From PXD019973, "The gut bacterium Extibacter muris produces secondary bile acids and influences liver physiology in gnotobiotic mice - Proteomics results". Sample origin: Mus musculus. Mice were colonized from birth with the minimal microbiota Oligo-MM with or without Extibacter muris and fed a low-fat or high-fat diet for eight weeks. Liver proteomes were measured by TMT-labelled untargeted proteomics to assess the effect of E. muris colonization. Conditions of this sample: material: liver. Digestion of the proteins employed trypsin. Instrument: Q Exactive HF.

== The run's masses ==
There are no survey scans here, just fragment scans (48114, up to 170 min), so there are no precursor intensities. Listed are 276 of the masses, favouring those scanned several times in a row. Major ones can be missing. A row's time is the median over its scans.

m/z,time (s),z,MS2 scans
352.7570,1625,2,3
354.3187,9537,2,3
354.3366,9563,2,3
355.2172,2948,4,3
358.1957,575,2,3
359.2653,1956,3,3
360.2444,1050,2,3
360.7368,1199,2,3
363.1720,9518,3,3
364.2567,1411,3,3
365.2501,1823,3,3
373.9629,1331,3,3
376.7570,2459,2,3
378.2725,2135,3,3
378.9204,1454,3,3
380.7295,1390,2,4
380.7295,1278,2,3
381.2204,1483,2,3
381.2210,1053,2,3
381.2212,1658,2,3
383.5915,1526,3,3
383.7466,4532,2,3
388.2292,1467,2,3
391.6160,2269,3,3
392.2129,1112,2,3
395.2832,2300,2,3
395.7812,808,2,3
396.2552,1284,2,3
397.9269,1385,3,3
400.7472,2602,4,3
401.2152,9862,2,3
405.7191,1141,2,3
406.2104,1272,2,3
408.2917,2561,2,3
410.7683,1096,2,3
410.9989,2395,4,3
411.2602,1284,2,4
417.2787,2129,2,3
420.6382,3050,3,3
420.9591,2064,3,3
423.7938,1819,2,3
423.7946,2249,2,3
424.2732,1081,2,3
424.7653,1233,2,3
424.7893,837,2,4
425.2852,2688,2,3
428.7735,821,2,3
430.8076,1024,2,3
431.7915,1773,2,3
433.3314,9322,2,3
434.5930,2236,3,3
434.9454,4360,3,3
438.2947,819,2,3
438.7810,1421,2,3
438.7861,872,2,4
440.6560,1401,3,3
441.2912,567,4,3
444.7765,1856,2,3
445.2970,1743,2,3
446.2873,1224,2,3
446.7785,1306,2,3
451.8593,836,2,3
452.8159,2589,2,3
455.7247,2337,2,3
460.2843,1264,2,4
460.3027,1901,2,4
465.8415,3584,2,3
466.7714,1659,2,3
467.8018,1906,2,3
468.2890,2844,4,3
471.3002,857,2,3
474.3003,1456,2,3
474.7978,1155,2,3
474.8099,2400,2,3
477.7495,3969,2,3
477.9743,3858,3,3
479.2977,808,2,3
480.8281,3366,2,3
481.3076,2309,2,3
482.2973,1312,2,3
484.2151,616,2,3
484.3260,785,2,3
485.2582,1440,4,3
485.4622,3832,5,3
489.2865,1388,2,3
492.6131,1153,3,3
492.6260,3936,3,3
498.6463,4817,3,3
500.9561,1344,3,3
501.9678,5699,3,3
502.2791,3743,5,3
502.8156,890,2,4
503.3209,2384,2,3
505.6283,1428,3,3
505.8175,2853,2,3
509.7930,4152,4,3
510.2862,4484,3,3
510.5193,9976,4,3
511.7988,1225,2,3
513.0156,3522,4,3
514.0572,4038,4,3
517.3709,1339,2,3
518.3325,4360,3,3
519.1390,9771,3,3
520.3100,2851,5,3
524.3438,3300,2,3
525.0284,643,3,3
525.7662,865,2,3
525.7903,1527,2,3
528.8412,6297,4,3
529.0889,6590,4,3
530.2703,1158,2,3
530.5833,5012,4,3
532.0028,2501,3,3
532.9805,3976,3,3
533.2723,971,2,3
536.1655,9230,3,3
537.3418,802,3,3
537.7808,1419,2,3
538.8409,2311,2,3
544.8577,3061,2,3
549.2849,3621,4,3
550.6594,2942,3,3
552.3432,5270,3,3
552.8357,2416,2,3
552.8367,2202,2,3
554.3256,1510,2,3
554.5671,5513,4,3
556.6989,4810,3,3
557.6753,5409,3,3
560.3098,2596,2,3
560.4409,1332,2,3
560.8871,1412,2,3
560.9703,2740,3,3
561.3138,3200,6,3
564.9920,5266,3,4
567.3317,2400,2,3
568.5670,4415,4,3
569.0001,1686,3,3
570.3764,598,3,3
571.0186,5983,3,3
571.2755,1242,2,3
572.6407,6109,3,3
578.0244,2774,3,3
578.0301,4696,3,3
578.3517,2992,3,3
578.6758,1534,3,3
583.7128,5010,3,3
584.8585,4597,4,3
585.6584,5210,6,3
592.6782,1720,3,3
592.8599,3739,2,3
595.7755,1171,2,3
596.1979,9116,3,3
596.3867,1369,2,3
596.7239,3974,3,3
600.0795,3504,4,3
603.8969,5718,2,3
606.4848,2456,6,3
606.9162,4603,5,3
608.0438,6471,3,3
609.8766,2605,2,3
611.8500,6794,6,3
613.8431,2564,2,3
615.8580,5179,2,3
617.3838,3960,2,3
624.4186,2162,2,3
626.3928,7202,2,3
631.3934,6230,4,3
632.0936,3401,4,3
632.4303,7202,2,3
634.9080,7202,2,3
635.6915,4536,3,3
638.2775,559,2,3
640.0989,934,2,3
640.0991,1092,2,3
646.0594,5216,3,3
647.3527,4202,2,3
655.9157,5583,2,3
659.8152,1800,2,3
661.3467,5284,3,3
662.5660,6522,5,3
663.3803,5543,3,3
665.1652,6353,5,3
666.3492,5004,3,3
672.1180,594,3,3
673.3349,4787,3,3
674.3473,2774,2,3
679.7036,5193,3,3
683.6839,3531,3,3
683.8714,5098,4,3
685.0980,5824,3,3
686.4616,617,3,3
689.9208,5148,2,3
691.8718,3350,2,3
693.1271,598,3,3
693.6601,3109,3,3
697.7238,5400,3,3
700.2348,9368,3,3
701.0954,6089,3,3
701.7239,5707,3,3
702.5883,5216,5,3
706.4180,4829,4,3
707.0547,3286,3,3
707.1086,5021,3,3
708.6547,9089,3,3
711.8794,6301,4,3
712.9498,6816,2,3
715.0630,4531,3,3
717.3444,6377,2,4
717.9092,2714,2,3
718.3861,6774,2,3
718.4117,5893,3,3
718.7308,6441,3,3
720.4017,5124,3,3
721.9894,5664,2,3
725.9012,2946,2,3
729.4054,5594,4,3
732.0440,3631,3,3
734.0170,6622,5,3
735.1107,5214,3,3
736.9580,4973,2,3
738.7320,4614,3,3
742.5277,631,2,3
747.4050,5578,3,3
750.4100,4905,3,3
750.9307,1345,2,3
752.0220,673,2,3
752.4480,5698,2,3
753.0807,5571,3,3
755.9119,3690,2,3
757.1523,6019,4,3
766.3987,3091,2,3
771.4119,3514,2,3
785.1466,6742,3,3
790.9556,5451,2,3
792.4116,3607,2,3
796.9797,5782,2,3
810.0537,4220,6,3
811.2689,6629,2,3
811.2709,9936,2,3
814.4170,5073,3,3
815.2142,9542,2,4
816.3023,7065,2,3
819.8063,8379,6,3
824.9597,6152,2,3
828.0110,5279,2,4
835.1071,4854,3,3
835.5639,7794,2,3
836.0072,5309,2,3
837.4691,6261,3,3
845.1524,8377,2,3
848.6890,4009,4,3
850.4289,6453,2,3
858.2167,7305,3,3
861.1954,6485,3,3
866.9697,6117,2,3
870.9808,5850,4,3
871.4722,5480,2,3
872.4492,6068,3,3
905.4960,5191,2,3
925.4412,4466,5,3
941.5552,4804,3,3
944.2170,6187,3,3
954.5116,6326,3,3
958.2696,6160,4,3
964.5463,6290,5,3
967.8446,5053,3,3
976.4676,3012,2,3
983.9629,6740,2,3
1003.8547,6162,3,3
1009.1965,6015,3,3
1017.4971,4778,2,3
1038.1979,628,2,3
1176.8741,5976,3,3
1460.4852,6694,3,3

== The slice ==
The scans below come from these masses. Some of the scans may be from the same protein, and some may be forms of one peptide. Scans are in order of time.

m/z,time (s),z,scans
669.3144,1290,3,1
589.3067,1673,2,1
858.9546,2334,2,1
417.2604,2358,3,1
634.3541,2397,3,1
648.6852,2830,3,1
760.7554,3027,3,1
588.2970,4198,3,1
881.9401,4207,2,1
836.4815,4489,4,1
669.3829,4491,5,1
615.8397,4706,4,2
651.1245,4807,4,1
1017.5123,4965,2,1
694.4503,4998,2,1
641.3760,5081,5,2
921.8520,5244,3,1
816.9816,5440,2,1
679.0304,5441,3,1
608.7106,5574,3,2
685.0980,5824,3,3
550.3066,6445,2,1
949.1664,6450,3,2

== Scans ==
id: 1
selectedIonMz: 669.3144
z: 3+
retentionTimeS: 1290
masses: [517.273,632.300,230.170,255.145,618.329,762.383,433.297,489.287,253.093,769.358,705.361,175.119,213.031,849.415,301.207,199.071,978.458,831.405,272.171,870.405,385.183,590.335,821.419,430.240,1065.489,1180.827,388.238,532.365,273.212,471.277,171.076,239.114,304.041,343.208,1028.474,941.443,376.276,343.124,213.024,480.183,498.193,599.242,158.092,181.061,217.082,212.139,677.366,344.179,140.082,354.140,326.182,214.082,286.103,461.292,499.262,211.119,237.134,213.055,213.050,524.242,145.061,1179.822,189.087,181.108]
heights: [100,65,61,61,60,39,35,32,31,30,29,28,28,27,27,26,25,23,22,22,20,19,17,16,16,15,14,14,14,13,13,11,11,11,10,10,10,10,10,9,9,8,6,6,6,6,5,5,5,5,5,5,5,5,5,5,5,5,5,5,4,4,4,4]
Likeliest peptide: [TMT6plex]-ASTESGSESATHDSSAPR
Confidence in the match: 99%
Source protein: Small ribosomal subunit protein bS1m (Mrps28, Q9CY16)
Labelled peaks: 175.119 -> y1; 272.171 -> y2; 343.208 -> y3; 430.240 -> y4; 517.273 -> y5; 632.300 -> y6; 769.358 -> y7; 385.183 -> y7++; 870.405 -> y8; 941.443 -> y9; 1028.474 -> y10; 301.207 -> b1; 388.238 -> b2; 489.287 -> b3; 618.329 -> b4; 705.361 -> b5; 762.383 -> b6; 849.415 -> b7; 978.458 -> b8; 1065.489 -> b9; 158.092 -> y1-NH3; 255.145 -> y2-NH3; 326.182 -> y3-NH3; 499.262 -> y5-H2O; 471.277 -> b3-H2O; 831.405 -> b7-H2O; 273.212 -> a1; 461.292 -> a3; 590.335 -> a4; 677.366 -> a5; 821.419 -> a7; 145.061 -> int SG; 171.076 -> int ST-H2O; 189.087 -> int ST; 199.071 -> int ES-H2O; 211.119 -> int TH-CO; 217.082 -> int ES; 239.114 -> int TH; 253.093 -> int HD; 354.140 -> int THD; 230.170 -> tag ion

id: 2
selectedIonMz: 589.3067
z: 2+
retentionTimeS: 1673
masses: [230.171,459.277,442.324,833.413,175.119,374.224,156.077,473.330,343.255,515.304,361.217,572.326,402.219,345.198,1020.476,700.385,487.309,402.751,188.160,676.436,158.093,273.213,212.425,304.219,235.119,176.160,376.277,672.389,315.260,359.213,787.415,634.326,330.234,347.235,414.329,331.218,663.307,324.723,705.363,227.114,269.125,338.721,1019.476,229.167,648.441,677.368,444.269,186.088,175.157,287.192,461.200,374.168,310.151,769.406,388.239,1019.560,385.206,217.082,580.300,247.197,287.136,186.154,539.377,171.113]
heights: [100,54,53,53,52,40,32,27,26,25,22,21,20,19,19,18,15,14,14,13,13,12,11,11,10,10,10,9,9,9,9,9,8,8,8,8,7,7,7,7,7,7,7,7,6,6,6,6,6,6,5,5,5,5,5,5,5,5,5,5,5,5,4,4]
Likeliest peptide: [TMT6plex]-DGLGQSSER
Confidence in the match: 99%
Source protein: Leucine-rich repeat flightless-interacting protein 1 (Lrrfip1, Q3UZ39)
Labelled peaks: 175.119 -> y1; 663.307 -> y6; 833.413 -> y8; 345.198 -> b1; 402.219 -> b2; 515.304 -> b3; 572.326 -> b4; 700.385 -> b5; 787.415 -> b6; 158.093 -> y1-NH3; 287.136 -> y2-NH3; 374.168 -> y3-NH3; 461.200 -> y4-NH3; 769.406 -> b6-H2O; 374.224 -> a2; 487.309 -> a3; 672.389 -> a5; 580.300 -> precursor-H2O++; 230.171 -> tag ion

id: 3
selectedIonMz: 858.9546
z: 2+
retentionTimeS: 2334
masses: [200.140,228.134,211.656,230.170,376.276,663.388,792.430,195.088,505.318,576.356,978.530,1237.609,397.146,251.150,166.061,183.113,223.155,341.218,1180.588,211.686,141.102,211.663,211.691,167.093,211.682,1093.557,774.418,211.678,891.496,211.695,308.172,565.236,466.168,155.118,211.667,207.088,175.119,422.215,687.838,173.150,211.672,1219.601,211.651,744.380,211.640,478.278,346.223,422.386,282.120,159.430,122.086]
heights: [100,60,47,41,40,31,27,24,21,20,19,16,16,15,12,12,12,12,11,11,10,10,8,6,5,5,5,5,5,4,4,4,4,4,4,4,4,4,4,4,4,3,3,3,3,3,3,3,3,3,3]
Likeliest peptide: [TMT6plex]-IHGSDSVESAEK[TMT6plex]
Confidence in the match: 90%
Source protein: Nucleoside diphosphate kinase B (Nme2, Q01768)
Labelled peaks: 376.276 -> y1; 505.318 -> y2; 576.356 -> y3; 663.388 -> y4; 792.430 -> y5; 891.496 -> y6; 978.530 -> y7; 1093.557 -> y8; 1180.588 -> y9; 1237.609 -> y10; 687.838 -> y11++; 774.418 -> y5-H2O; 1219.601 -> y10-H2O; 282.120 -> int HGS; 397.146 -> int HGSD; 230.170 -> tag ion

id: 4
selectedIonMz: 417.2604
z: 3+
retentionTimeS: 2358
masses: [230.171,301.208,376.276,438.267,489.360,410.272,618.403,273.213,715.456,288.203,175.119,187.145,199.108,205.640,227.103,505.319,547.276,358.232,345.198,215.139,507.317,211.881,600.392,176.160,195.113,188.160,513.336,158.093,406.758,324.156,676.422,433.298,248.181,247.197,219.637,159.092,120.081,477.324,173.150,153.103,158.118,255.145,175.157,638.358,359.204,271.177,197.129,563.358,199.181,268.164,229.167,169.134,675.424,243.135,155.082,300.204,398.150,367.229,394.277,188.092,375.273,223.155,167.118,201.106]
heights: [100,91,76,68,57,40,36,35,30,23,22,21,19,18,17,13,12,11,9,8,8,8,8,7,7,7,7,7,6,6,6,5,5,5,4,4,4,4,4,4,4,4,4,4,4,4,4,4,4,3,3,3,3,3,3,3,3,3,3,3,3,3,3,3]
Likeliest peptide: [TMT6plex]-AHPPELK[TMT6plex]
Confidence in the match: 99%
Source protein: Small nuclear ribonucleoprotein G (Snrpg, P62309)
Labelled peaks: 376.276 -> y1; 489.360 -> y2; 618.403 -> y3; 715.456 -> y4; 358.232 -> y4++; 406.758 -> y5++; 301.208 -> b1; 438.267 -> b2; 219.637 -> b2++; 268.164 -> b3++; 600.392 -> y3-H2O; 273.213 -> a1; 410.272 -> a2; 167.118 -> int PP-CO; 195.113 -> int PP; 199.108 -> int PE-CO; 215.139 -> int EL-CO; 227.103 -> int PE; 243.135 -> int EL; 324.156 -> int PPE; 230.171 -> tag ion

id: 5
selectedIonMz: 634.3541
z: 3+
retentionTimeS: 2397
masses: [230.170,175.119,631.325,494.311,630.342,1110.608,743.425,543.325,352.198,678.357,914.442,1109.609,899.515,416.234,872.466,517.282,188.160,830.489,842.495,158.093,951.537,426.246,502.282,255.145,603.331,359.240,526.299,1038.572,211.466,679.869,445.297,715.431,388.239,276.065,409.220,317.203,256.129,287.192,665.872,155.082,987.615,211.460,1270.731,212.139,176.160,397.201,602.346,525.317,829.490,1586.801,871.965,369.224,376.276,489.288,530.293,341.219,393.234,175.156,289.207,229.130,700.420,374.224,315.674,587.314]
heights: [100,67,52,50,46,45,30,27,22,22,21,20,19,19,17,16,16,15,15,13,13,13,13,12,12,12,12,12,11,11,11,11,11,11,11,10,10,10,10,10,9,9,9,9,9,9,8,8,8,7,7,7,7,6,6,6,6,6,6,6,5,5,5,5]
Likeliest peptide: [TMT6plex]-GETNPADSK[TMT6plex]PGTIR
Confidence in the match: 99%
Source protein: Nucleoside diphosphate kinase B (Nme2, Q01768) (or a close relative)
Labelled peaks: 175.119 -> y1; 543.325 -> y5; 987.615 -> y7; 494.311 -> y7++; 1270.731 -> y10; 287.192 -> b1; 416.234 -> b2; 517.282 -> b3; 631.325 -> b4; 914.442 -> b7; 679.869 -> b9++; 158.093 -> y1-NH3; 525.317 -> y5-H2O; 526.299 -> y5-NH3; 388.239 -> a2; 489.288 -> a3; 603.331 -> a4; 256.129 -> int PGT; 230.170 -> tag ion

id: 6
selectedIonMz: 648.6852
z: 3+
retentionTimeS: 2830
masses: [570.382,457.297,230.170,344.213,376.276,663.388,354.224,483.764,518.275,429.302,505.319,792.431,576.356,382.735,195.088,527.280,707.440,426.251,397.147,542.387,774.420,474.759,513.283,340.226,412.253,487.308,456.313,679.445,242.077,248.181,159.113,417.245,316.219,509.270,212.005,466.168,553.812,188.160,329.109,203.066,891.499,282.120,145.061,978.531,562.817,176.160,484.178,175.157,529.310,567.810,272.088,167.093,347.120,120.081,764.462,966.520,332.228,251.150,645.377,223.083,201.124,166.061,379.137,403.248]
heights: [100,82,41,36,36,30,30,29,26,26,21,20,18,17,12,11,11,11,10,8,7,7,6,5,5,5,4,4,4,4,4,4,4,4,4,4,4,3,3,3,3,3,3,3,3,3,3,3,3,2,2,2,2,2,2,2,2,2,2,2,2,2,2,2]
Compared with scan 3, this peptide measures about 227.14 Da heavier. Recurring here: that scan's y1, y2, y3, y4, y5, y6 and y7.
Likeliest peptide: [TMT6plex]-NIIHGSDSVESAEK[TMT6plex]
Confidence in the match: 99%
Source protein: Nucleoside diphosphate kinase B (Nme2, Q01768)
Labelled peaks: 376.276 -> y1; 505.319 -> y2; 576.356 -> y3; 663.388 -> y4; 792.431 -> y5; 891.499 -> y6; 978.531 -> y7; 344.213 -> b1; 457.297 -> b2; 570.382 -> b3; 707.440 -> b4; 354.224 -> b4++; 764.462 -> b5; 382.735 -> b5++; 426.251 -> b6++; 966.520 -> b7; 483.764 -> b7++; 527.280 -> b8++; 487.308 -> y2-H2O; 645.377 -> y4-H2O; 774.420 -> y5-H2O; 417.245 -> b6-H2O++; 474.759 -> b7-H2O++; 518.275 -> b8-H2O++; 567.810 -> b9-H2O++; 316.219 -> a1; 429.302 -> a2; 542.387 -> a3; 679.445 -> a4; 145.061 -> int GS; 167.093 -> int HG-CO; 195.088 -> int HG; 203.066 -> int SD; 251.150 -> int IH; 282.120 -> int HGS; 347.120 -> int GSDS; 397.147 -> int HGSD; 230.170 -> tag ion

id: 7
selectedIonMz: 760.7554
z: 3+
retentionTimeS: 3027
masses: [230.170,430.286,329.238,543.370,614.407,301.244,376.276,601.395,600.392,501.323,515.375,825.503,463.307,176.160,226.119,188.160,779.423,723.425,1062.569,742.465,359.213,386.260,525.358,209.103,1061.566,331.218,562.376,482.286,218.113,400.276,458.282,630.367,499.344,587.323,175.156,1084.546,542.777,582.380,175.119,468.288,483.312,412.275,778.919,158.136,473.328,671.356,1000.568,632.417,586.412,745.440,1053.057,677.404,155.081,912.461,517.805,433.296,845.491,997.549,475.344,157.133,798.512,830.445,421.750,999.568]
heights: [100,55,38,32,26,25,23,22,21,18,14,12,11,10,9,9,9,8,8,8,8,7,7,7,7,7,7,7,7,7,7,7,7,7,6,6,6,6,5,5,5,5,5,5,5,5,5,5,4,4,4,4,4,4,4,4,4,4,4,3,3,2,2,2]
Likeliest peptide: [TMT6plex]-EVEERPDK[TMT6plex]DFAEK[TMT6plex] at M+1
Confidence in the match: 65%
Source protein: Leucine-rich repeat flightless-interacting protein 1 (Lrrfip1, Q3UZ39), if the peptide is right
Labelled peaks: 376.276 -> y1; 723.425 -> y4; 359.213 -> b1; 458.282 -> b2; 587.323 -> b3; 1084.546 -> b7; 542.777 -> b7++; 778.919 -> b9++; 331.218 -> a1; 430.286 -> a2; 230.170 -> tag ion; 779.423 -> b9++ isotope

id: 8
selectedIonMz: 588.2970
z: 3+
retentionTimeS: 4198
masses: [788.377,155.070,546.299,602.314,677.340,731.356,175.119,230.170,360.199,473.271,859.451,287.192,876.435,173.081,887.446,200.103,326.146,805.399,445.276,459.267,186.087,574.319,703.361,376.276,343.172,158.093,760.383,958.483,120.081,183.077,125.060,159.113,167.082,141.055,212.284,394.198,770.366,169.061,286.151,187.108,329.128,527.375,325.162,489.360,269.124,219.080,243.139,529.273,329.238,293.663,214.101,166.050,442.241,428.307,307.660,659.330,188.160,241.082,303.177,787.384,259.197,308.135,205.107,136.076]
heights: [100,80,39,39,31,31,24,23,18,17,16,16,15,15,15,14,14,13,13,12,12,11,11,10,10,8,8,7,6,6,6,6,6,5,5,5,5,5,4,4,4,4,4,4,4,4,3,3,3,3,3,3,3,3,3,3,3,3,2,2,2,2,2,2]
Likeliest peptide: [TMT6plex]-GWEEGVAQMSVGQR
Confidence in the match: 99%
Source protein: Peptidyl-prolyl cis-trans isomerase FKBP1A (Fkbp1a, P26883)
Labelled peaks: 175.119 -> y1; 303.177 -> y2; 360.199 -> y3; 459.267 -> y4; 546.299 -> y5; 677.340 -> y6; 805.399 -> y7; 876.435 -> y8; 287.192 -> b1; 473.271 -> b2; 602.314 -> b3; 731.356 -> b4; 788.377 -> b5; 887.446 -> b6; 958.483 -> b7; 158.093 -> y1-NH3; 286.151 -> y2-NH3; 343.172 -> y3-NH3; 442.241 -> y4-NH3; 529.273 -> y5-NH3; 659.330 -> y6-H2O; 787.384 -> y7-H2O; 394.198 -> y7-H2O++; 770.366 -> b5-H2O; 259.197 -> a1; 445.276 -> a2; 574.319 -> a3; 703.361 -> a4; 760.383 -> a5; 859.451 -> a6; 159.113 -> int SV-CO; 186.087 -> int GQ; 187.108 -> int SV; 200.103 -> int AQ; 219.080 -> int MS; 230.170 -> tag ion

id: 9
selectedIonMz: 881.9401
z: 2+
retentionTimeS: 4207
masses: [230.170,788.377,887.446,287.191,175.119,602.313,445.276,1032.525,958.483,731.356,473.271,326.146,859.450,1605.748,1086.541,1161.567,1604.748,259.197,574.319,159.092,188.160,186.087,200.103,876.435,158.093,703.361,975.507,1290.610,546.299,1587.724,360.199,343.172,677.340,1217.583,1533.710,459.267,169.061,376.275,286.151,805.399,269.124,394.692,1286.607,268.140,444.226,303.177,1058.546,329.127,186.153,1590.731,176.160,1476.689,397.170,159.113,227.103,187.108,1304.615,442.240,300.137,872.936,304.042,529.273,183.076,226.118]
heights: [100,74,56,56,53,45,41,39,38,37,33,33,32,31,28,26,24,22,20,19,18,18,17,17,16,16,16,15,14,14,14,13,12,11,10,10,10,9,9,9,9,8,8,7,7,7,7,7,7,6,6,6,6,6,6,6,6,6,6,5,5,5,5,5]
The same neutral mass as scan 8, at another charge and at about the same time. The peaks in common include scan 8's y1, y2, y3, y4, y5, y6, y7 and y8.
Likeliest peptide: [TMT6plex]-GWEEGVAQMSVGQR
Confidence in the match: 99%
Source protein: Peptidyl-prolyl cis-trans isomerase FKBP1A (Fkbp1a, P26883)
Labelled peaks: 175.119 -> y1; 303.177 -> y2; 360.199 -> y3; 459.267 -> y4; 546.299 -> y5; 677.340 -> y6; 805.399 -> y7; 876.435 -> y8; 975.507 -> y9; 1032.525 -> y10; 1161.567 -> y11; 1290.610 -> y12; 1476.689 -> y13; 287.191 -> b1; 473.271 -> b2; 602.313 -> b3; 731.356 -> b4; 788.377 -> b5; 887.446 -> b6; 958.483 -> b7; 1086.541 -> b8; 1217.583 -> b9; 1304.615 -> b10; 158.093 -> y1-NH3; 286.151 -> y2-NH3; 343.172 -> y3-NH3; 442.240 -> y4-NH3; 529.273 -> y5-NH3; 394.692 -> y7-NH3++; 1286.607 -> b10-H2O; 259.197 -> a1; 445.276 -> a2; 574.319 -> a3; 703.361 -> a4; 859.450 -> a6; 1058.546 -> a8; 872.936 -> precursor-H2O++; 159.113 -> int SV-CO; 186.087 -> int GQ; 187.108 -> int SV; 200.103 -> int AQ; 159.092 -> W immonium; 230.170 -> tag ion

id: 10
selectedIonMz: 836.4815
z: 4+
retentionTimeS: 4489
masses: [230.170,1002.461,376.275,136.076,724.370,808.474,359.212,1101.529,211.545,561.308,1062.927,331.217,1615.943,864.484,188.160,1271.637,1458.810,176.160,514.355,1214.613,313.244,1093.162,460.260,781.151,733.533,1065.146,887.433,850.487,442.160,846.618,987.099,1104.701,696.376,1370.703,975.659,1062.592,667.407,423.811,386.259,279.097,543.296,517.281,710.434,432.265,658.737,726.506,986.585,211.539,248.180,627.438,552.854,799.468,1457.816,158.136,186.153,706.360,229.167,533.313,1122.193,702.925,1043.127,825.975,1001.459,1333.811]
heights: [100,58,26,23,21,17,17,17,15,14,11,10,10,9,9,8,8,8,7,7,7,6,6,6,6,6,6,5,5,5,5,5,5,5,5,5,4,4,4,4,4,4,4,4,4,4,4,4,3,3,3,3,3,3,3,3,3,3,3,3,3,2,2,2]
Likeliest peptide: [TMT6plex]-ETTYYDVLGVK[TMT6plex]PNATQEELK[TMT6plex]K[TMT6plex]
Confidence in the match: 99%
Source protein: DnaJ homolog subfamily A member 1 (Dnaja1, P63037)
Labelled peaks: 376.275 -> y1; 733.533 -> y2; 846.618 -> y3; 423.811 -> y3++; 975.659 -> y4; 1104.701 -> y5; 552.854 -> y5++; 1333.811 -> y7; 667.407 -> y7++; 702.925 -> y8++; 1615.943 -> y10; 808.474 -> y10++; 987.099 -> y11++; 1065.146 -> y13++; 710.434 -> y13+++; 781.151 -> y15+++; 359.212 -> b1; 460.260 -> b2; 561.308 -> b3; 724.370 -> b4; 887.433 -> b5; 1002.461 -> b6; 1101.529 -> b7; 1214.613 -> b8; 1271.637 -> b9; 1370.703 -> b10; 864.484 -> b11++; 799.468 -> y10-H2O++; 543.296 -> b3-H2O; 706.360 -> b4-H2O; 331.217 -> a1; 432.265 -> a2; 533.313 -> a3; 696.376 -> a4; 279.097 -> int YD; 442.160 -> int YYD; 514.355 -> int GVK[TMT6plex]; 627.438 -> int LGVK[TMT6plex]; 136.076 -> Y immonium; 230.170 -> tag ion

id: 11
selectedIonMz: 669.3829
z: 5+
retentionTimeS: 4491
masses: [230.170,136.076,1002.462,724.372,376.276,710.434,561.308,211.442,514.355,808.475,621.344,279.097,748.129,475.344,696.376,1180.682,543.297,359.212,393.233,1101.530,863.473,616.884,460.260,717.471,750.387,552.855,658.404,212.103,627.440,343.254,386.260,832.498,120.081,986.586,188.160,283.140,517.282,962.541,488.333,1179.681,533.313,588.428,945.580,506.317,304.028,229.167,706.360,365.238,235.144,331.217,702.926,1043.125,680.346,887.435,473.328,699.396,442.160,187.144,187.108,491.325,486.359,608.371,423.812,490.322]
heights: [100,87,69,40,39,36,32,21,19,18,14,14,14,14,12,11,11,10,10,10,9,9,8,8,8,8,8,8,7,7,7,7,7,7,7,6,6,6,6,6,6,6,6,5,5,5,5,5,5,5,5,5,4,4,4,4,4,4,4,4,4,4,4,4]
Same neutral mass as scan 10, in a different charge state and at about the same time. Recurring here: that scan's b6, b7, y1, y3++, y5++, y8++, y10++ and y13+++.
Likeliest peptide: [TMT6plex]-ETTYYDVLGVK[TMT6plex]PNATQEELK[TMT6plex]K[TMT6plex]
Confidence in the match: 99%
Source protein: DnaJ homolog subfamily A member 1 (Dnaja1, P63037)
Labelled peaks: 376.276 -> y1; 423.812 -> y3++; 488.333 -> y4++; 552.855 -> y5++; 616.884 -> y6++; 702.926 -> y8++; 808.475 -> y10++; 658.404 -> y11+++; 710.434 -> y13+++; 748.129 -> y14+++; 359.212 -> b1; 460.260 -> b2; 561.308 -> b3; 724.372 -> b4; 887.435 -> b5; 1002.462 -> b6; 1101.530 -> b7; 608.371 -> y6-NH3++; 543.297 -> b3-H2O; 706.360 -> b4-H2O; 331.217 -> a1; 533.313 -> a3; 696.376 -> a4; 212.103 -> int PN; 279.097 -> int YD; 283.140 -> int PNA; 442.160 -> int YYD; 514.355 -> int GVK[TMT6plex]; 627.440 -> int LGVK[TMT6plex]; 136.076 -> Y immonium; 230.170 -> tag ion
Probable co-eluting peptide: [TMT6plex]-YLDEIVK[TMT6plex], 2+, precursor 669.41. Ions: 475.344 -> y2; 506.317 -> b2; 588.428 -> y3; 621.344 -> b3; 717.471 -> y4; 750.387 -> b4; 832.498 -> y5; 863.473 -> b5; 945.580 -> y6; 962.541 -> b6

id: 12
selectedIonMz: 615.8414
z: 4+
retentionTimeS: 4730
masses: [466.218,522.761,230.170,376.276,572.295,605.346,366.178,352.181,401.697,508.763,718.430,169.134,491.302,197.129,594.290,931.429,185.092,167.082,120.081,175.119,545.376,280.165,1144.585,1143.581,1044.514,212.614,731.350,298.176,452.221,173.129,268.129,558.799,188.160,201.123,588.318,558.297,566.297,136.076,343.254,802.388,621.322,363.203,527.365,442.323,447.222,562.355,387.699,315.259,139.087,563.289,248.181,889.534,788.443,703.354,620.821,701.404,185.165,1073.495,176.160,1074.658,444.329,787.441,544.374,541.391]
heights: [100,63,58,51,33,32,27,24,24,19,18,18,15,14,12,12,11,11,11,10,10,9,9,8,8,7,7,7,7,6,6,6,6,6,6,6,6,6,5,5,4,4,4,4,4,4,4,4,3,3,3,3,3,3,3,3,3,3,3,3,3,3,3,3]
Likeliest peptide: [TMT6plex]-GC[Carbamidomethyl]FHAEIVPVTTTVLNDK[TMT6plex] at M+1
Confidence in the match: 99%
Source protein: 3-ketoacyl-CoA thiolase B, peroxisomal (Acaa1b, Q8VCH0)
Labelled peaks: 376.276 -> y1; 491.302 -> y2; 605.346 -> y3; 718.430 -> y4; 447.222 -> b2; 594.290 -> b3; 731.350 -> b4; 366.178 -> b4++; 802.388 -> b5; 401.697 -> b5++; 931.429 -> b6; 466.218 -> b6++; 1044.514 -> b7; 522.761 -> b7++; 1143.581 -> b8; 572.295 -> b8++; 620.821 -> b9++; 588.318 -> y3-NH3; 701.404 -> y4-NH3; 563.289 -> b8-H2O++; 566.297 -> a3; 703.354 -> a4; 169.134 -> int VP-CO; 173.129 -> int VT-CO; 197.129 -> int VP; 201.123 -> int VT; 280.165 -> int PVT-H2O; 298.176 -> int PVT; 120.081 -> F immonium; 230.170 -> tag ion; 621.322 -> b9++ isotope; 1144.585 -> b8 isotope

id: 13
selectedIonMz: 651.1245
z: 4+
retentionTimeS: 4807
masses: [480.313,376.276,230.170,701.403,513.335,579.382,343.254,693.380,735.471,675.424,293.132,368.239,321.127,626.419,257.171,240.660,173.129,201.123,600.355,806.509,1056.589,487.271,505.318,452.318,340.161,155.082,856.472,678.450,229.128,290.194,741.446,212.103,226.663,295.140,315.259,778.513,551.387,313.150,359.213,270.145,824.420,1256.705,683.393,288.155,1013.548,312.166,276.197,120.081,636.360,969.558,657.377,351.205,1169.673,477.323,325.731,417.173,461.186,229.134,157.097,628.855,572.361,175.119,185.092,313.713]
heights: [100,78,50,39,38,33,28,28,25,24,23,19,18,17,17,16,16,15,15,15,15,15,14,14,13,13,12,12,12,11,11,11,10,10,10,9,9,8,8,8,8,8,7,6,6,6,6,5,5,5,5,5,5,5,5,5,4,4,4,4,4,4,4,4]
Likeliest peptide: [TMT6plex]-LHVVGAPGGQSLSLSLDDLHK[TMT6plex]
Confidence in the match: 99%
Source protein: Sulfite oxidase, mitochondrial (Suox, Q8R086)
Labelled peaks: 376.276 -> y1; 513.335 -> y2; 257.171 -> y2++; 626.419 -> y3; 313.713 -> y3++; 741.446 -> y4; 856.472 -> y5; 969.558 -> y6; 1056.589 -> y7; 1169.673 -> y8; 1256.705 -> y9; 628.855 -> y9++; 343.254 -> b1; 480.313 -> b2; 240.660 -> b2++; 579.382 -> b3; 290.194 -> b3++; 678.450 -> b4; 735.471 -> b5; 368.239 -> b5++; 806.509 -> b6; 315.259 -> a1; 452.318 -> a2; 551.387 -> a3; 778.513 -> a6; 155.082 -> int PG; 157.097 -> int VG; 173.129 -> int SL-CO; 201.123 -> int SL; 212.103 -> int PGG; 270.145 -> int SLS-H2O; 288.155 -> int SLS; 340.161 -> int PGGQ; 230.170 -> tag ion

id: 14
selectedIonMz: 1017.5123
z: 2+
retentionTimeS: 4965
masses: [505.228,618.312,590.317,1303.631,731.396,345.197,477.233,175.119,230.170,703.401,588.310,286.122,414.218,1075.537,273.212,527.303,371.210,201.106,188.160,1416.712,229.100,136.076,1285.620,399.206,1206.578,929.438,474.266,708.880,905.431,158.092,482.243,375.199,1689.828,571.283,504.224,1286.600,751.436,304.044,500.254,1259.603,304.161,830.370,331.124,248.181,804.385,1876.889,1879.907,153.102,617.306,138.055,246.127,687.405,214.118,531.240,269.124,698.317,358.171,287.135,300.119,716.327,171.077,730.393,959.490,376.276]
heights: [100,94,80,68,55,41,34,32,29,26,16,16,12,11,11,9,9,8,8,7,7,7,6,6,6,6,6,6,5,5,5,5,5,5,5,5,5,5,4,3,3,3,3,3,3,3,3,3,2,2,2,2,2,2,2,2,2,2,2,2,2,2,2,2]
Likeliest peptide: [TMT6plex]-DC[Carbamidomethyl]LIPMGITSENVAER
Confidence in the match: 99%
Source protein: 3-ketoacyl-CoA thiolase B, peroxisomal (Acaa1b, Q8VCH0)
Labelled peaks: 175.119 -> y1; 304.161 -> y2; 375.199 -> y3; 474.266 -> y4; 588.310 -> y5; 804.385 -> y7; 905.431 -> y8; 1075.537 -> y10; 1206.578 -> y11; 1303.631 -> y12; 1416.712 -> y13; 1689.828 -> y15; 345.197 -> b1; 505.228 -> b2; 618.312 -> b3; 731.396 -> b4; 959.490 -> b6; 158.092 -> y1-NH3; 287.135 -> y2-NH3; 358.171 -> y3-NH3; 571.283 -> y5-NH3; 1285.620 -> y12-H2O; 1286.600 -> y12-NH3; 477.233 -> a2; 590.317 -> a3; 703.401 -> a4; 201.106 -> int PM-CO; 214.118 -> int NV; 229.100 -> int PM; 286.122 -> int PMG; 331.124 -> int SEN; 399.206 -> int IPMG; 500.254 -> int PMGIT; 230.170 -> tag ion

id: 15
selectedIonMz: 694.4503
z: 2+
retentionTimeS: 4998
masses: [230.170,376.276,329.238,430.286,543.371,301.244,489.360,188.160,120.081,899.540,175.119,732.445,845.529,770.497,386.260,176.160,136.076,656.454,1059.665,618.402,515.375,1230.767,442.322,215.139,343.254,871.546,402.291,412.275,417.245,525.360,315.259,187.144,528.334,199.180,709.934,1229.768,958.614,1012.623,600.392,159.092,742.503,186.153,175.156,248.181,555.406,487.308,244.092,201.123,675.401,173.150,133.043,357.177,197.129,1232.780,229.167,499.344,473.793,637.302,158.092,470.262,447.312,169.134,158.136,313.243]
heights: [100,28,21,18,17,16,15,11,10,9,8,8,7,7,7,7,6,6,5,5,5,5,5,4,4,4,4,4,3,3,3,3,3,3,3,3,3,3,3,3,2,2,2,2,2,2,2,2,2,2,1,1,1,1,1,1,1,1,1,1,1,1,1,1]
Likeliest peptide: [TMT6plex]-VTLLNELK[TMT6plex]
Confidence in the match: 99%
Source protein: 3-ketoacyl-CoA thiolase B, peroxisomal (Acaa1b, Q8VCH0) (or a close relative)
Labelled peaks: 376.276 -> y1; 489.360 -> y2; 618.402 -> y3; 732.445 -> y4; 845.529 -> y5; 958.614 -> y6; 1059.665 -> y7; 329.238 -> b1; 430.286 -> b2; 543.371 -> b3; 656.454 -> b4; 770.497 -> b5; 899.540 -> b6; 1012.623 -> b7; 600.392 -> y3-H2O; 412.275 -> b2-H2O; 525.360 -> b3-H2O; 301.244 -> a1; 402.291 -> a2; 515.375 -> a3; 742.503 -> a5; 871.546 -> a6; 187.144 -> int TL-CO; 197.129 -> int TL-H2O; 215.139 -> int TL; 244.092 -> int NE; 357.177 -> int LNE; 470.262 -> int LLNE; 230.170 -> tag ion

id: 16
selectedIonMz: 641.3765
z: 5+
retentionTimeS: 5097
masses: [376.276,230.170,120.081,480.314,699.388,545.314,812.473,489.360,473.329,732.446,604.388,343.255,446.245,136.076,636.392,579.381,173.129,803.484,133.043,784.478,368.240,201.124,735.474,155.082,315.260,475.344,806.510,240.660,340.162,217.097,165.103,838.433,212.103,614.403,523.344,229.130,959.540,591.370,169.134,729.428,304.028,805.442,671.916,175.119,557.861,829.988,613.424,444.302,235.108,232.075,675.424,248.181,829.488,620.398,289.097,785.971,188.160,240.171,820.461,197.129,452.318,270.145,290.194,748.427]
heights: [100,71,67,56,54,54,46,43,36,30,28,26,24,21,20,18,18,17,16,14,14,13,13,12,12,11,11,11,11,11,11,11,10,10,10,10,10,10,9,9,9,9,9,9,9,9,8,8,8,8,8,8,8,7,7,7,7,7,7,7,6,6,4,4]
Compared with scan 13, this peptide measures about 601.38 Da heavier. Recurring here: scan 13's b2, b2++, b3, b3++, b5, b5++, b6 and y1. Shifted by that mass, divided by the ion's charge: scan 13's y2++ to 557.861 (y5++ here), y3++ to 614.403 (y6++ here).
Likeliest peptide: [TMT6plex]-LHVVGAPGGQSLSLSLDDLHK[TMT6plex]FPK[TMT6plex]
Confidence in the match: 99%
Source protein: Sulfite oxidase, mitochondrial (Suox, Q8R086)
Labelled peaks: 376.276 -> y1; 473.329 -> y2; 620.398 -> y3; 557.861 -> y5++; 614.403 -> y6++; 671.916 -> y7++; 729.428 -> y8++; 785.971 -> y9++; 829.488 -> y10++; 748.427 -> y16+++; 343.255 -> b1; 480.314 -> b2; 240.660 -> b2++; 579.381 -> b3; 290.194 -> b3++; 735.474 -> b5; 368.240 -> b5++; 806.510 -> b6; 315.260 -> a1; 452.318 -> a2; 212.103 -> int PGG; 340.162 -> int PGGQ; 120.081 -> F immonium; 230.170 -> tag ion; 829.988 -> y10++ isotope

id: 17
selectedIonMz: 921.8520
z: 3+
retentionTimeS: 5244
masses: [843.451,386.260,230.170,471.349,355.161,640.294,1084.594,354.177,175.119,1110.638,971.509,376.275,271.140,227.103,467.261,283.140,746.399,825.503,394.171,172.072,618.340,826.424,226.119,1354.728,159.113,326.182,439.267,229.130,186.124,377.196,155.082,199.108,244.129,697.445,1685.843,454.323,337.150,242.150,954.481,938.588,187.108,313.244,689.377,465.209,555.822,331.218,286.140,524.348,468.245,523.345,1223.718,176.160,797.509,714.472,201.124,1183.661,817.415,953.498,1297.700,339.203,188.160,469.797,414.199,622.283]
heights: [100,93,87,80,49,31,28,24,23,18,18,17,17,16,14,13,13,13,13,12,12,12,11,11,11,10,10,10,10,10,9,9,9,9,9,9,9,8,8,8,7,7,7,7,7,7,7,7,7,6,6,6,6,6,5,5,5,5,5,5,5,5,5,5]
Likeliest peptide: LK[TMT6plex]PEQLGDISVGNVLQPGAGAIMAR
Confidence in the match: 99%
Source protein: 3-ketoacyl-CoA thiolase B, peroxisomal (Acaa1b, Q8VCH0)
Labelled peaks: 175.119 -> y1; 377.196 -> y3; 618.340 -> y6; 689.377 -> y7; 746.399 -> y8; 843.451 -> y9; 971.509 -> y10; 1084.594 -> y11; 1183.661 -> y12; 1297.700 -> y13; 1354.728 -> y14; 471.349 -> b2; 697.445 -> b4; 825.503 -> b5; 938.588 -> b6; 469.797 -> b6++; 1110.638 -> b8; 555.822 -> b8++; 1223.718 -> b9; 229.130 -> y2-NH3; 826.424 -> y9-NH3; 954.481 -> y10-NH3; 454.323 -> b2-NH3; 797.509 -> a5; 155.082 -> int PG; 159.113 -> int SV-CO; 172.072 -> int GN; 187.108 -> int SV; 199.108 -> int PE-CO; 201.124 -> int IS; 226.119 -> int QP; 227.103 -> int PE; 242.150 -> int QL; 244.129 -> int SVG; 271.140 -> int VGN; 283.140 -> int QPG; 286.140 -> int LGD; 337.150 -> int PEQ-H2O; 339.203 -> int LQP; 354.177 -> int QPGA; 355.161 -> int PEQ; 414.199 -> int QLGD; 467.261 -> int PGAGAI; 468.245 -> int PEQL; 640.294 -> int PEQLGD; 230.170 -> tag ion

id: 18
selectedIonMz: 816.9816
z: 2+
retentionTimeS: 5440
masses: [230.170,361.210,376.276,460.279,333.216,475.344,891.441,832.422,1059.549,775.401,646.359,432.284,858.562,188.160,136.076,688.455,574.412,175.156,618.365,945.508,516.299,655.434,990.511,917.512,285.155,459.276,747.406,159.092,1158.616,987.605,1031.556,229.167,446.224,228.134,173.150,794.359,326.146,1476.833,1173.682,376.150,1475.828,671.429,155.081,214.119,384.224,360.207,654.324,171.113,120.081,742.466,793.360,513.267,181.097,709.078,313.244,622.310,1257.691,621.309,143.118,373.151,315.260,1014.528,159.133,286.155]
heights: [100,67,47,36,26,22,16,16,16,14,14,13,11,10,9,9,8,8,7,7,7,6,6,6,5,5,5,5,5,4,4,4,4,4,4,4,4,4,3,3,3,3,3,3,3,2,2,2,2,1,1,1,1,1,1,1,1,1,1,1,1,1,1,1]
Likeliest peptide: [TMT6plex]-MVWEGLNVVK[TMT6plex]
Confidence in the match: 99%
Source protein: Nucleoside diphosphate kinase B (Nme2, Q01768) (or a close relative)
Labelled peaks: 376.276 -> y1; 475.344 -> y2; 574.412 -> y3; 688.455 -> y4; 858.562 -> y6; 987.605 -> y7; 1173.682 -> y8; 361.210 -> b1; 460.279 -> b2; 646.359 -> b3; 775.401 -> b4; 832.422 -> b5; 945.508 -> b6; 1059.549 -> b7; 1158.616 -> b8; 1257.691 -> b9; 671.429 -> y4-NH3; 333.216 -> a1; 432.284 -> a2; 618.365 -> a3; 747.406 -> a4; 917.512 -> a6; 1031.556 -> a7; 143.118 -> int GL-CO; 171.113 -> int GL; 214.119 -> int NV; 228.134 -> int LN; 285.155 -> int GLN; 286.155 -> int VW; 373.151 -> int WEG; 384.224 -> int GLNV; 159.092 -> W immonium; 230.170 -> tag ion

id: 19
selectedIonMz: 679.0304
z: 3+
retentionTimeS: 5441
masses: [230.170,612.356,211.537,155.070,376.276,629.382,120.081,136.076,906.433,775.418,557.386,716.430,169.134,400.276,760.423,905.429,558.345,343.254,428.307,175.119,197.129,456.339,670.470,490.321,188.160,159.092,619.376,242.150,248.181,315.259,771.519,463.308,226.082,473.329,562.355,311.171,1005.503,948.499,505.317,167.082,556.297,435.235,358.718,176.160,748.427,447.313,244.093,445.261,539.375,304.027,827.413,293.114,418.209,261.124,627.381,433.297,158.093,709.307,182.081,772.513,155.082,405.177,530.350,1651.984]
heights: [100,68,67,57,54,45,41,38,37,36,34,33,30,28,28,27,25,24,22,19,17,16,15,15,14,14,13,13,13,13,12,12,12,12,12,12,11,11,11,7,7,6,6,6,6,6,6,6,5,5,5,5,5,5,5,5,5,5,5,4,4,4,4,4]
Likeliest peptide: [TMT6plex]-TNLAMM[Oxidation]N[Deamidated]PSLPGWK[TMT6plex]
Confidence in the match: 85%
Source protein: Phosphoenolpyruvate carboxykinase, cytosolic [GTP] (Pck1, Q9Z2V4)
Labelled peaks: 376.276 -> y1; 562.355 -> y2; 619.376 -> y3; 716.430 -> y4; 358.718 -> y4++; 445.261 -> b2; 558.345 -> b3; 629.382 -> b4; 760.423 -> b5; 556.297 -> y8-NH3++; 612.356 -> b4-NH3; 530.350 -> a3; 159.092 -> W immonium; 230.170 -> tag ion

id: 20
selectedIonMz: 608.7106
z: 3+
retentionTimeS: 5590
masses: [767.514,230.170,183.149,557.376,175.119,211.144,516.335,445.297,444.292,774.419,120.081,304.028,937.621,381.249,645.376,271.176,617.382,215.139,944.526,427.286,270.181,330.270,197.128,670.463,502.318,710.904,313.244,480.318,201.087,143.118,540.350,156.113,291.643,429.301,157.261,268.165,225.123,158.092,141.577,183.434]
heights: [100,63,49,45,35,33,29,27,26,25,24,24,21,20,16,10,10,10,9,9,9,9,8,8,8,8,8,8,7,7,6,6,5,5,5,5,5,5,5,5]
Likeliest peptide: SK[TMT6plex]AEELGLPILGVLR
Confidence in the match: 99%
Source protein: 3-ketoacyl-CoA thiolase B, peroxisomal (Acaa1b, Q8VCH0) (or a close relative)
Labelled peaks: 175.119 -> y1; 444.292 -> y4; 557.376 -> y5; 670.463 -> y6; 767.514 -> y7; 937.621 -> y9; 445.297 -> b2; 516.335 -> b3; 645.376 -> b4; 774.419 -> b5; 944.526 -> b7; 158.092 -> y1-NH3; 271.176 -> y2-NH3; 540.350 -> y5-NH3; 427.286 -> b2-H2O; 617.382 -> a4; 183.149 -> int LP-CO; 201.087 -> int AE; 211.144 -> int LP; 268.165 -> int GLP; 270.181 -> int LGV; 381.249 -> int LGLP; 429.301 -> int K[TMT6plex]A; 480.318 -> int PILGV; 230.170 -> tag ion

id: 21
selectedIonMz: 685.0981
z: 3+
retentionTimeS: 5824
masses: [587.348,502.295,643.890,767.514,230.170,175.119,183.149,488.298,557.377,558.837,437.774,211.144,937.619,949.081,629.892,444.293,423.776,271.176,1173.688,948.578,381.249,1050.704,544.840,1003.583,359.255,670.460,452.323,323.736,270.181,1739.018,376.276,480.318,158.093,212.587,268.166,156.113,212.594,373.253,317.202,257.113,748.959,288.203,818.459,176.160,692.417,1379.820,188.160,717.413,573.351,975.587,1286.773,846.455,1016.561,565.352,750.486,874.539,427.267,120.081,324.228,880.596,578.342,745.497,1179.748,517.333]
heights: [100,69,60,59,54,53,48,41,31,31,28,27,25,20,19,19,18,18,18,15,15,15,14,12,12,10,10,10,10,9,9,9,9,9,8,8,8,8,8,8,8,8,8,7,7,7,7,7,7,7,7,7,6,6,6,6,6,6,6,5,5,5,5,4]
Compared with scan 20, this peptide measures about 229.16 Da heavier. Recurring here: scan 20's y1, y4, y5, y6, y7 and y9. Shifted by that mass: scan 20's b3 to 745.497, b4 to 874.539, b5 to 1003.583, b7 to 1173.688.
Likeliest peptide: [TMT6plex]-SK[TMT6plex]AEELGLPILGVLR
Confidence in the match: 99%
Source protein: 3-ketoacyl-CoA thiolase B, peroxisomal (Acaa1b, Q8VCH0) (or a close relative)
Labelled peaks: 175.119 -> y1; 288.203 -> y2; 444.293 -> y4; 557.377 -> y5; 670.460 -> y6; 767.514 -> y7; 880.596 -> y8; 937.619 -> y9; 1050.704 -> y10; 1179.748 -> y11; 1379.820 -> y13; 317.202 -> b1; 745.497 -> b3; 373.253 -> b3++; 874.539 -> b4; 437.774 -> b4++; 1003.583 -> b5; 502.295 -> b5++; 558.837 -> b6++; 1173.688 -> b7; 587.348 -> b7++; 1286.773 -> b8; 643.890 -> b8++; 692.417 -> b9++; 748.959 -> b10++; 158.093 -> y1-NH3; 271.176 -> y2-NH3; 427.267 -> y4-NH3; 750.486 -> y7-NH3; 578.342 -> b7-H2O++; 975.587 -> a5; 183.149 -> int LP-CO; 211.144 -> int LP; 268.166 -> int GLP; 270.181 -> int LGV; 324.228 -> int LPI; 381.249 -> int LGLP; 480.318 -> int PILGV; 230.170 -> tag ion

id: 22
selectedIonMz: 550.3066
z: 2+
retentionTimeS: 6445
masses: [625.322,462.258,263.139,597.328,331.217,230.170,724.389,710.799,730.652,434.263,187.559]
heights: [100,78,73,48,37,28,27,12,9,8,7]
Likeliest peptide: [TMT6plex]-TMYVIPF
Confidence in the match: 98%
Source protein: Phosphoenolpyruvate carboxykinase, cytosolic [GTP] (Pck1, Q9Z2V4)
Labelled peaks: 263.139 -> y2; 331.217 -> b1; 462.258 -> b2; 625.322 -> b3; 724.389 -> b4; 434.263 -> a2; 597.328 -> a3; 230.170 -> tag ion

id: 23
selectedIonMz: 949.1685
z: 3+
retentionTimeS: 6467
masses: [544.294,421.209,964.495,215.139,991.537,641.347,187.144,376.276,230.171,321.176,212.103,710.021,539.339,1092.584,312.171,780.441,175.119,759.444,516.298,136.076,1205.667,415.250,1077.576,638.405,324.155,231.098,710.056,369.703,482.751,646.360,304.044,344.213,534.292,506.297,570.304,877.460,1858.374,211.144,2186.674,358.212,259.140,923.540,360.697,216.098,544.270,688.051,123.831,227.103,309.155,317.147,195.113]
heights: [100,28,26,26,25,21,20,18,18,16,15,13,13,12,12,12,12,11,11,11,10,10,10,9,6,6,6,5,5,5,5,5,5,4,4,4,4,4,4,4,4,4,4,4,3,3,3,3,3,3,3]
Likeliest peptide: [TMT6plex]-NAEPPPELLTEGYITPNPIFFTR
Confidence in the match: 99%
Source protein: Sulfite oxidase, mitochondrial (Suox, Q8R086)
Labelled peaks: 175.119 -> y1; 570.304 -> y4; 780.441 -> y6; 991.537 -> y8; 1092.584 -> y9; 1205.667 -> y10; 344.213 -> b1; 415.250 -> b2; 544.294 -> b3; 641.347 -> b4; 964.495 -> b7; 1077.576 -> b8; 259.140 -> y2-NH3; 877.460 -> y7-NH3; 516.298 -> a3; 187.144 -> int LT-CO; 195.113 -> int PP; 211.144 -> int PI; 212.103 -> int PN; 215.139 -> int LT; 227.103 -> int EP; 231.098 -> int TE; 309.155 -> int PNP; 324.155 -> int EPP; 358.212 -> int PIF; 421.209 -> int EPPP; 534.292 -> int PPPEL; 136.076 -> Y immonium; 230.171 -> tag ion

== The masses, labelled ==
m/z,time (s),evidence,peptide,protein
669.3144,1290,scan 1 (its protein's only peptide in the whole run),[TMT6plex]-ASTESGSESATHDSSAPR,Mrps28 (rests on one peptide)
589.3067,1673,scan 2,[TMT6plex]-DGLGQSSER,Lrrfip1
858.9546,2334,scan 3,[TMT6plex]-IHGSDSVESAEK[TMT6plex],Nme2
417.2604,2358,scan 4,[TMT6plex]-AHPPELK[TMT6plex],Snrpg
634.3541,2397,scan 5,[TMT6plex]-GETNPADSK[TMT6plex]PGTIR,Nme2 (or a close relative)
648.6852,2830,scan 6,[TMT6plex]-NIIHGSDSVESAEK[TMT6plex],Nme2
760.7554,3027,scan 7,[TMT6plex]-EVEERPDK[TMT6plex]DFAEK[TMT6plex] at M+1 (uncertain),"Lrrfip1, if the peptide is right"
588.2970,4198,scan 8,[TMT6plex]-GWEEGVAQMSVGQR,Fkbp1a
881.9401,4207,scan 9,[TMT6plex]-GWEEGVAQMSVGQR,Fkbp1a
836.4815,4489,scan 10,[TMT6plex]-ETTYYDVLGVK[TMT6plex]PNATQEELK[TMT6plex]K[TMT6plex],Dnaja1
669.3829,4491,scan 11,[TMT6plex]-ETTYYDVLGVK[TMT6plex]PNATQEELK[TMT6plex]K[TMT6plex],Dnaja1
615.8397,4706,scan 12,[TMT6plex]-GC[Carbamidomethyl]FHAEIVPVTTTVLNDK[TMT6plex] at M+1,Acaa1b
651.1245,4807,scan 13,[TMT6plex]-LHVVGAPGGQSLSLSLDDLHK[TMT6plex],Suox
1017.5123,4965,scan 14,[TMT6plex]-DC[Carbamidomethyl]LIPMGITSENVAER,Acaa1b
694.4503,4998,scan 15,[TMT6plex]-VTLLNELK[TMT6plex],Acaa1b (or a close relative)
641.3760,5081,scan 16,[TMT6plex]-LHVVGAPGGQSLSLSLDDLHK[TMT6plex]FPK[TMT6plex],Suox
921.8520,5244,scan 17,LK[TMT6plex]PEQLGDISVGNVLQPGAGAIMAR,Acaa1b
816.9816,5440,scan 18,[TMT6plex]-MVWEGLNVVK[TMT6plex],Nme2 (or a close relative)
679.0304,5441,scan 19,[TMT6plex]-TNLAMM[Oxidation]N[Deamidated]PSLPGWK[TMT6plex],Pck1
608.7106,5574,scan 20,SK[TMT6plex]AEELGLPILGVLR,Acaa1b (or a close relative)
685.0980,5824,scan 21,[TMT6plex]-SK[TMT6plex]AEELGLPILGVLR,Acaa1b (or a close relative)
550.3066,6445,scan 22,[TMT6plex]-TMYVIPF,Pck1
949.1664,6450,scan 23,[TMT6plex]-NAEPPPELLTEGYITPNPIFFTR,Suox

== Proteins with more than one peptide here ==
- Scans 3, 5, 6 and 18: 4 peptides of Nucleoside diphosphate kinase B (Nme2, Q01768). These scans cover residues 76-85, 92-105 and 115-128 of its 152 residues. 2 of the peptides could also come from a close relative.
- Scans 12, 14, 15, 17, 20 and 21: 5 peptides of 3-ketoacyl-CoA thiolase B, peroxisomal (Acaa1b, Q8VCH0). These scans cover residues 78-102, 176-191, 217-234, 291-305 and 388-395 of its 424 residues. 2 of the peptides could also come from a close relative.
- Scans 13, 16 and 23: 3 peptides of Sulfite oxidase, mitochondrial (Suox, Q8R086). These scans cover residues 196-218 and 233-256 of its 546 residues.
- Scans 19 and 22: 2 peptides of Phosphoenolpyruvate carboxykinase, cytosolic [GTP] (Pck1, Q9Z2V4). These scans cover residues 138-144 and 291-304 of its 622 residues.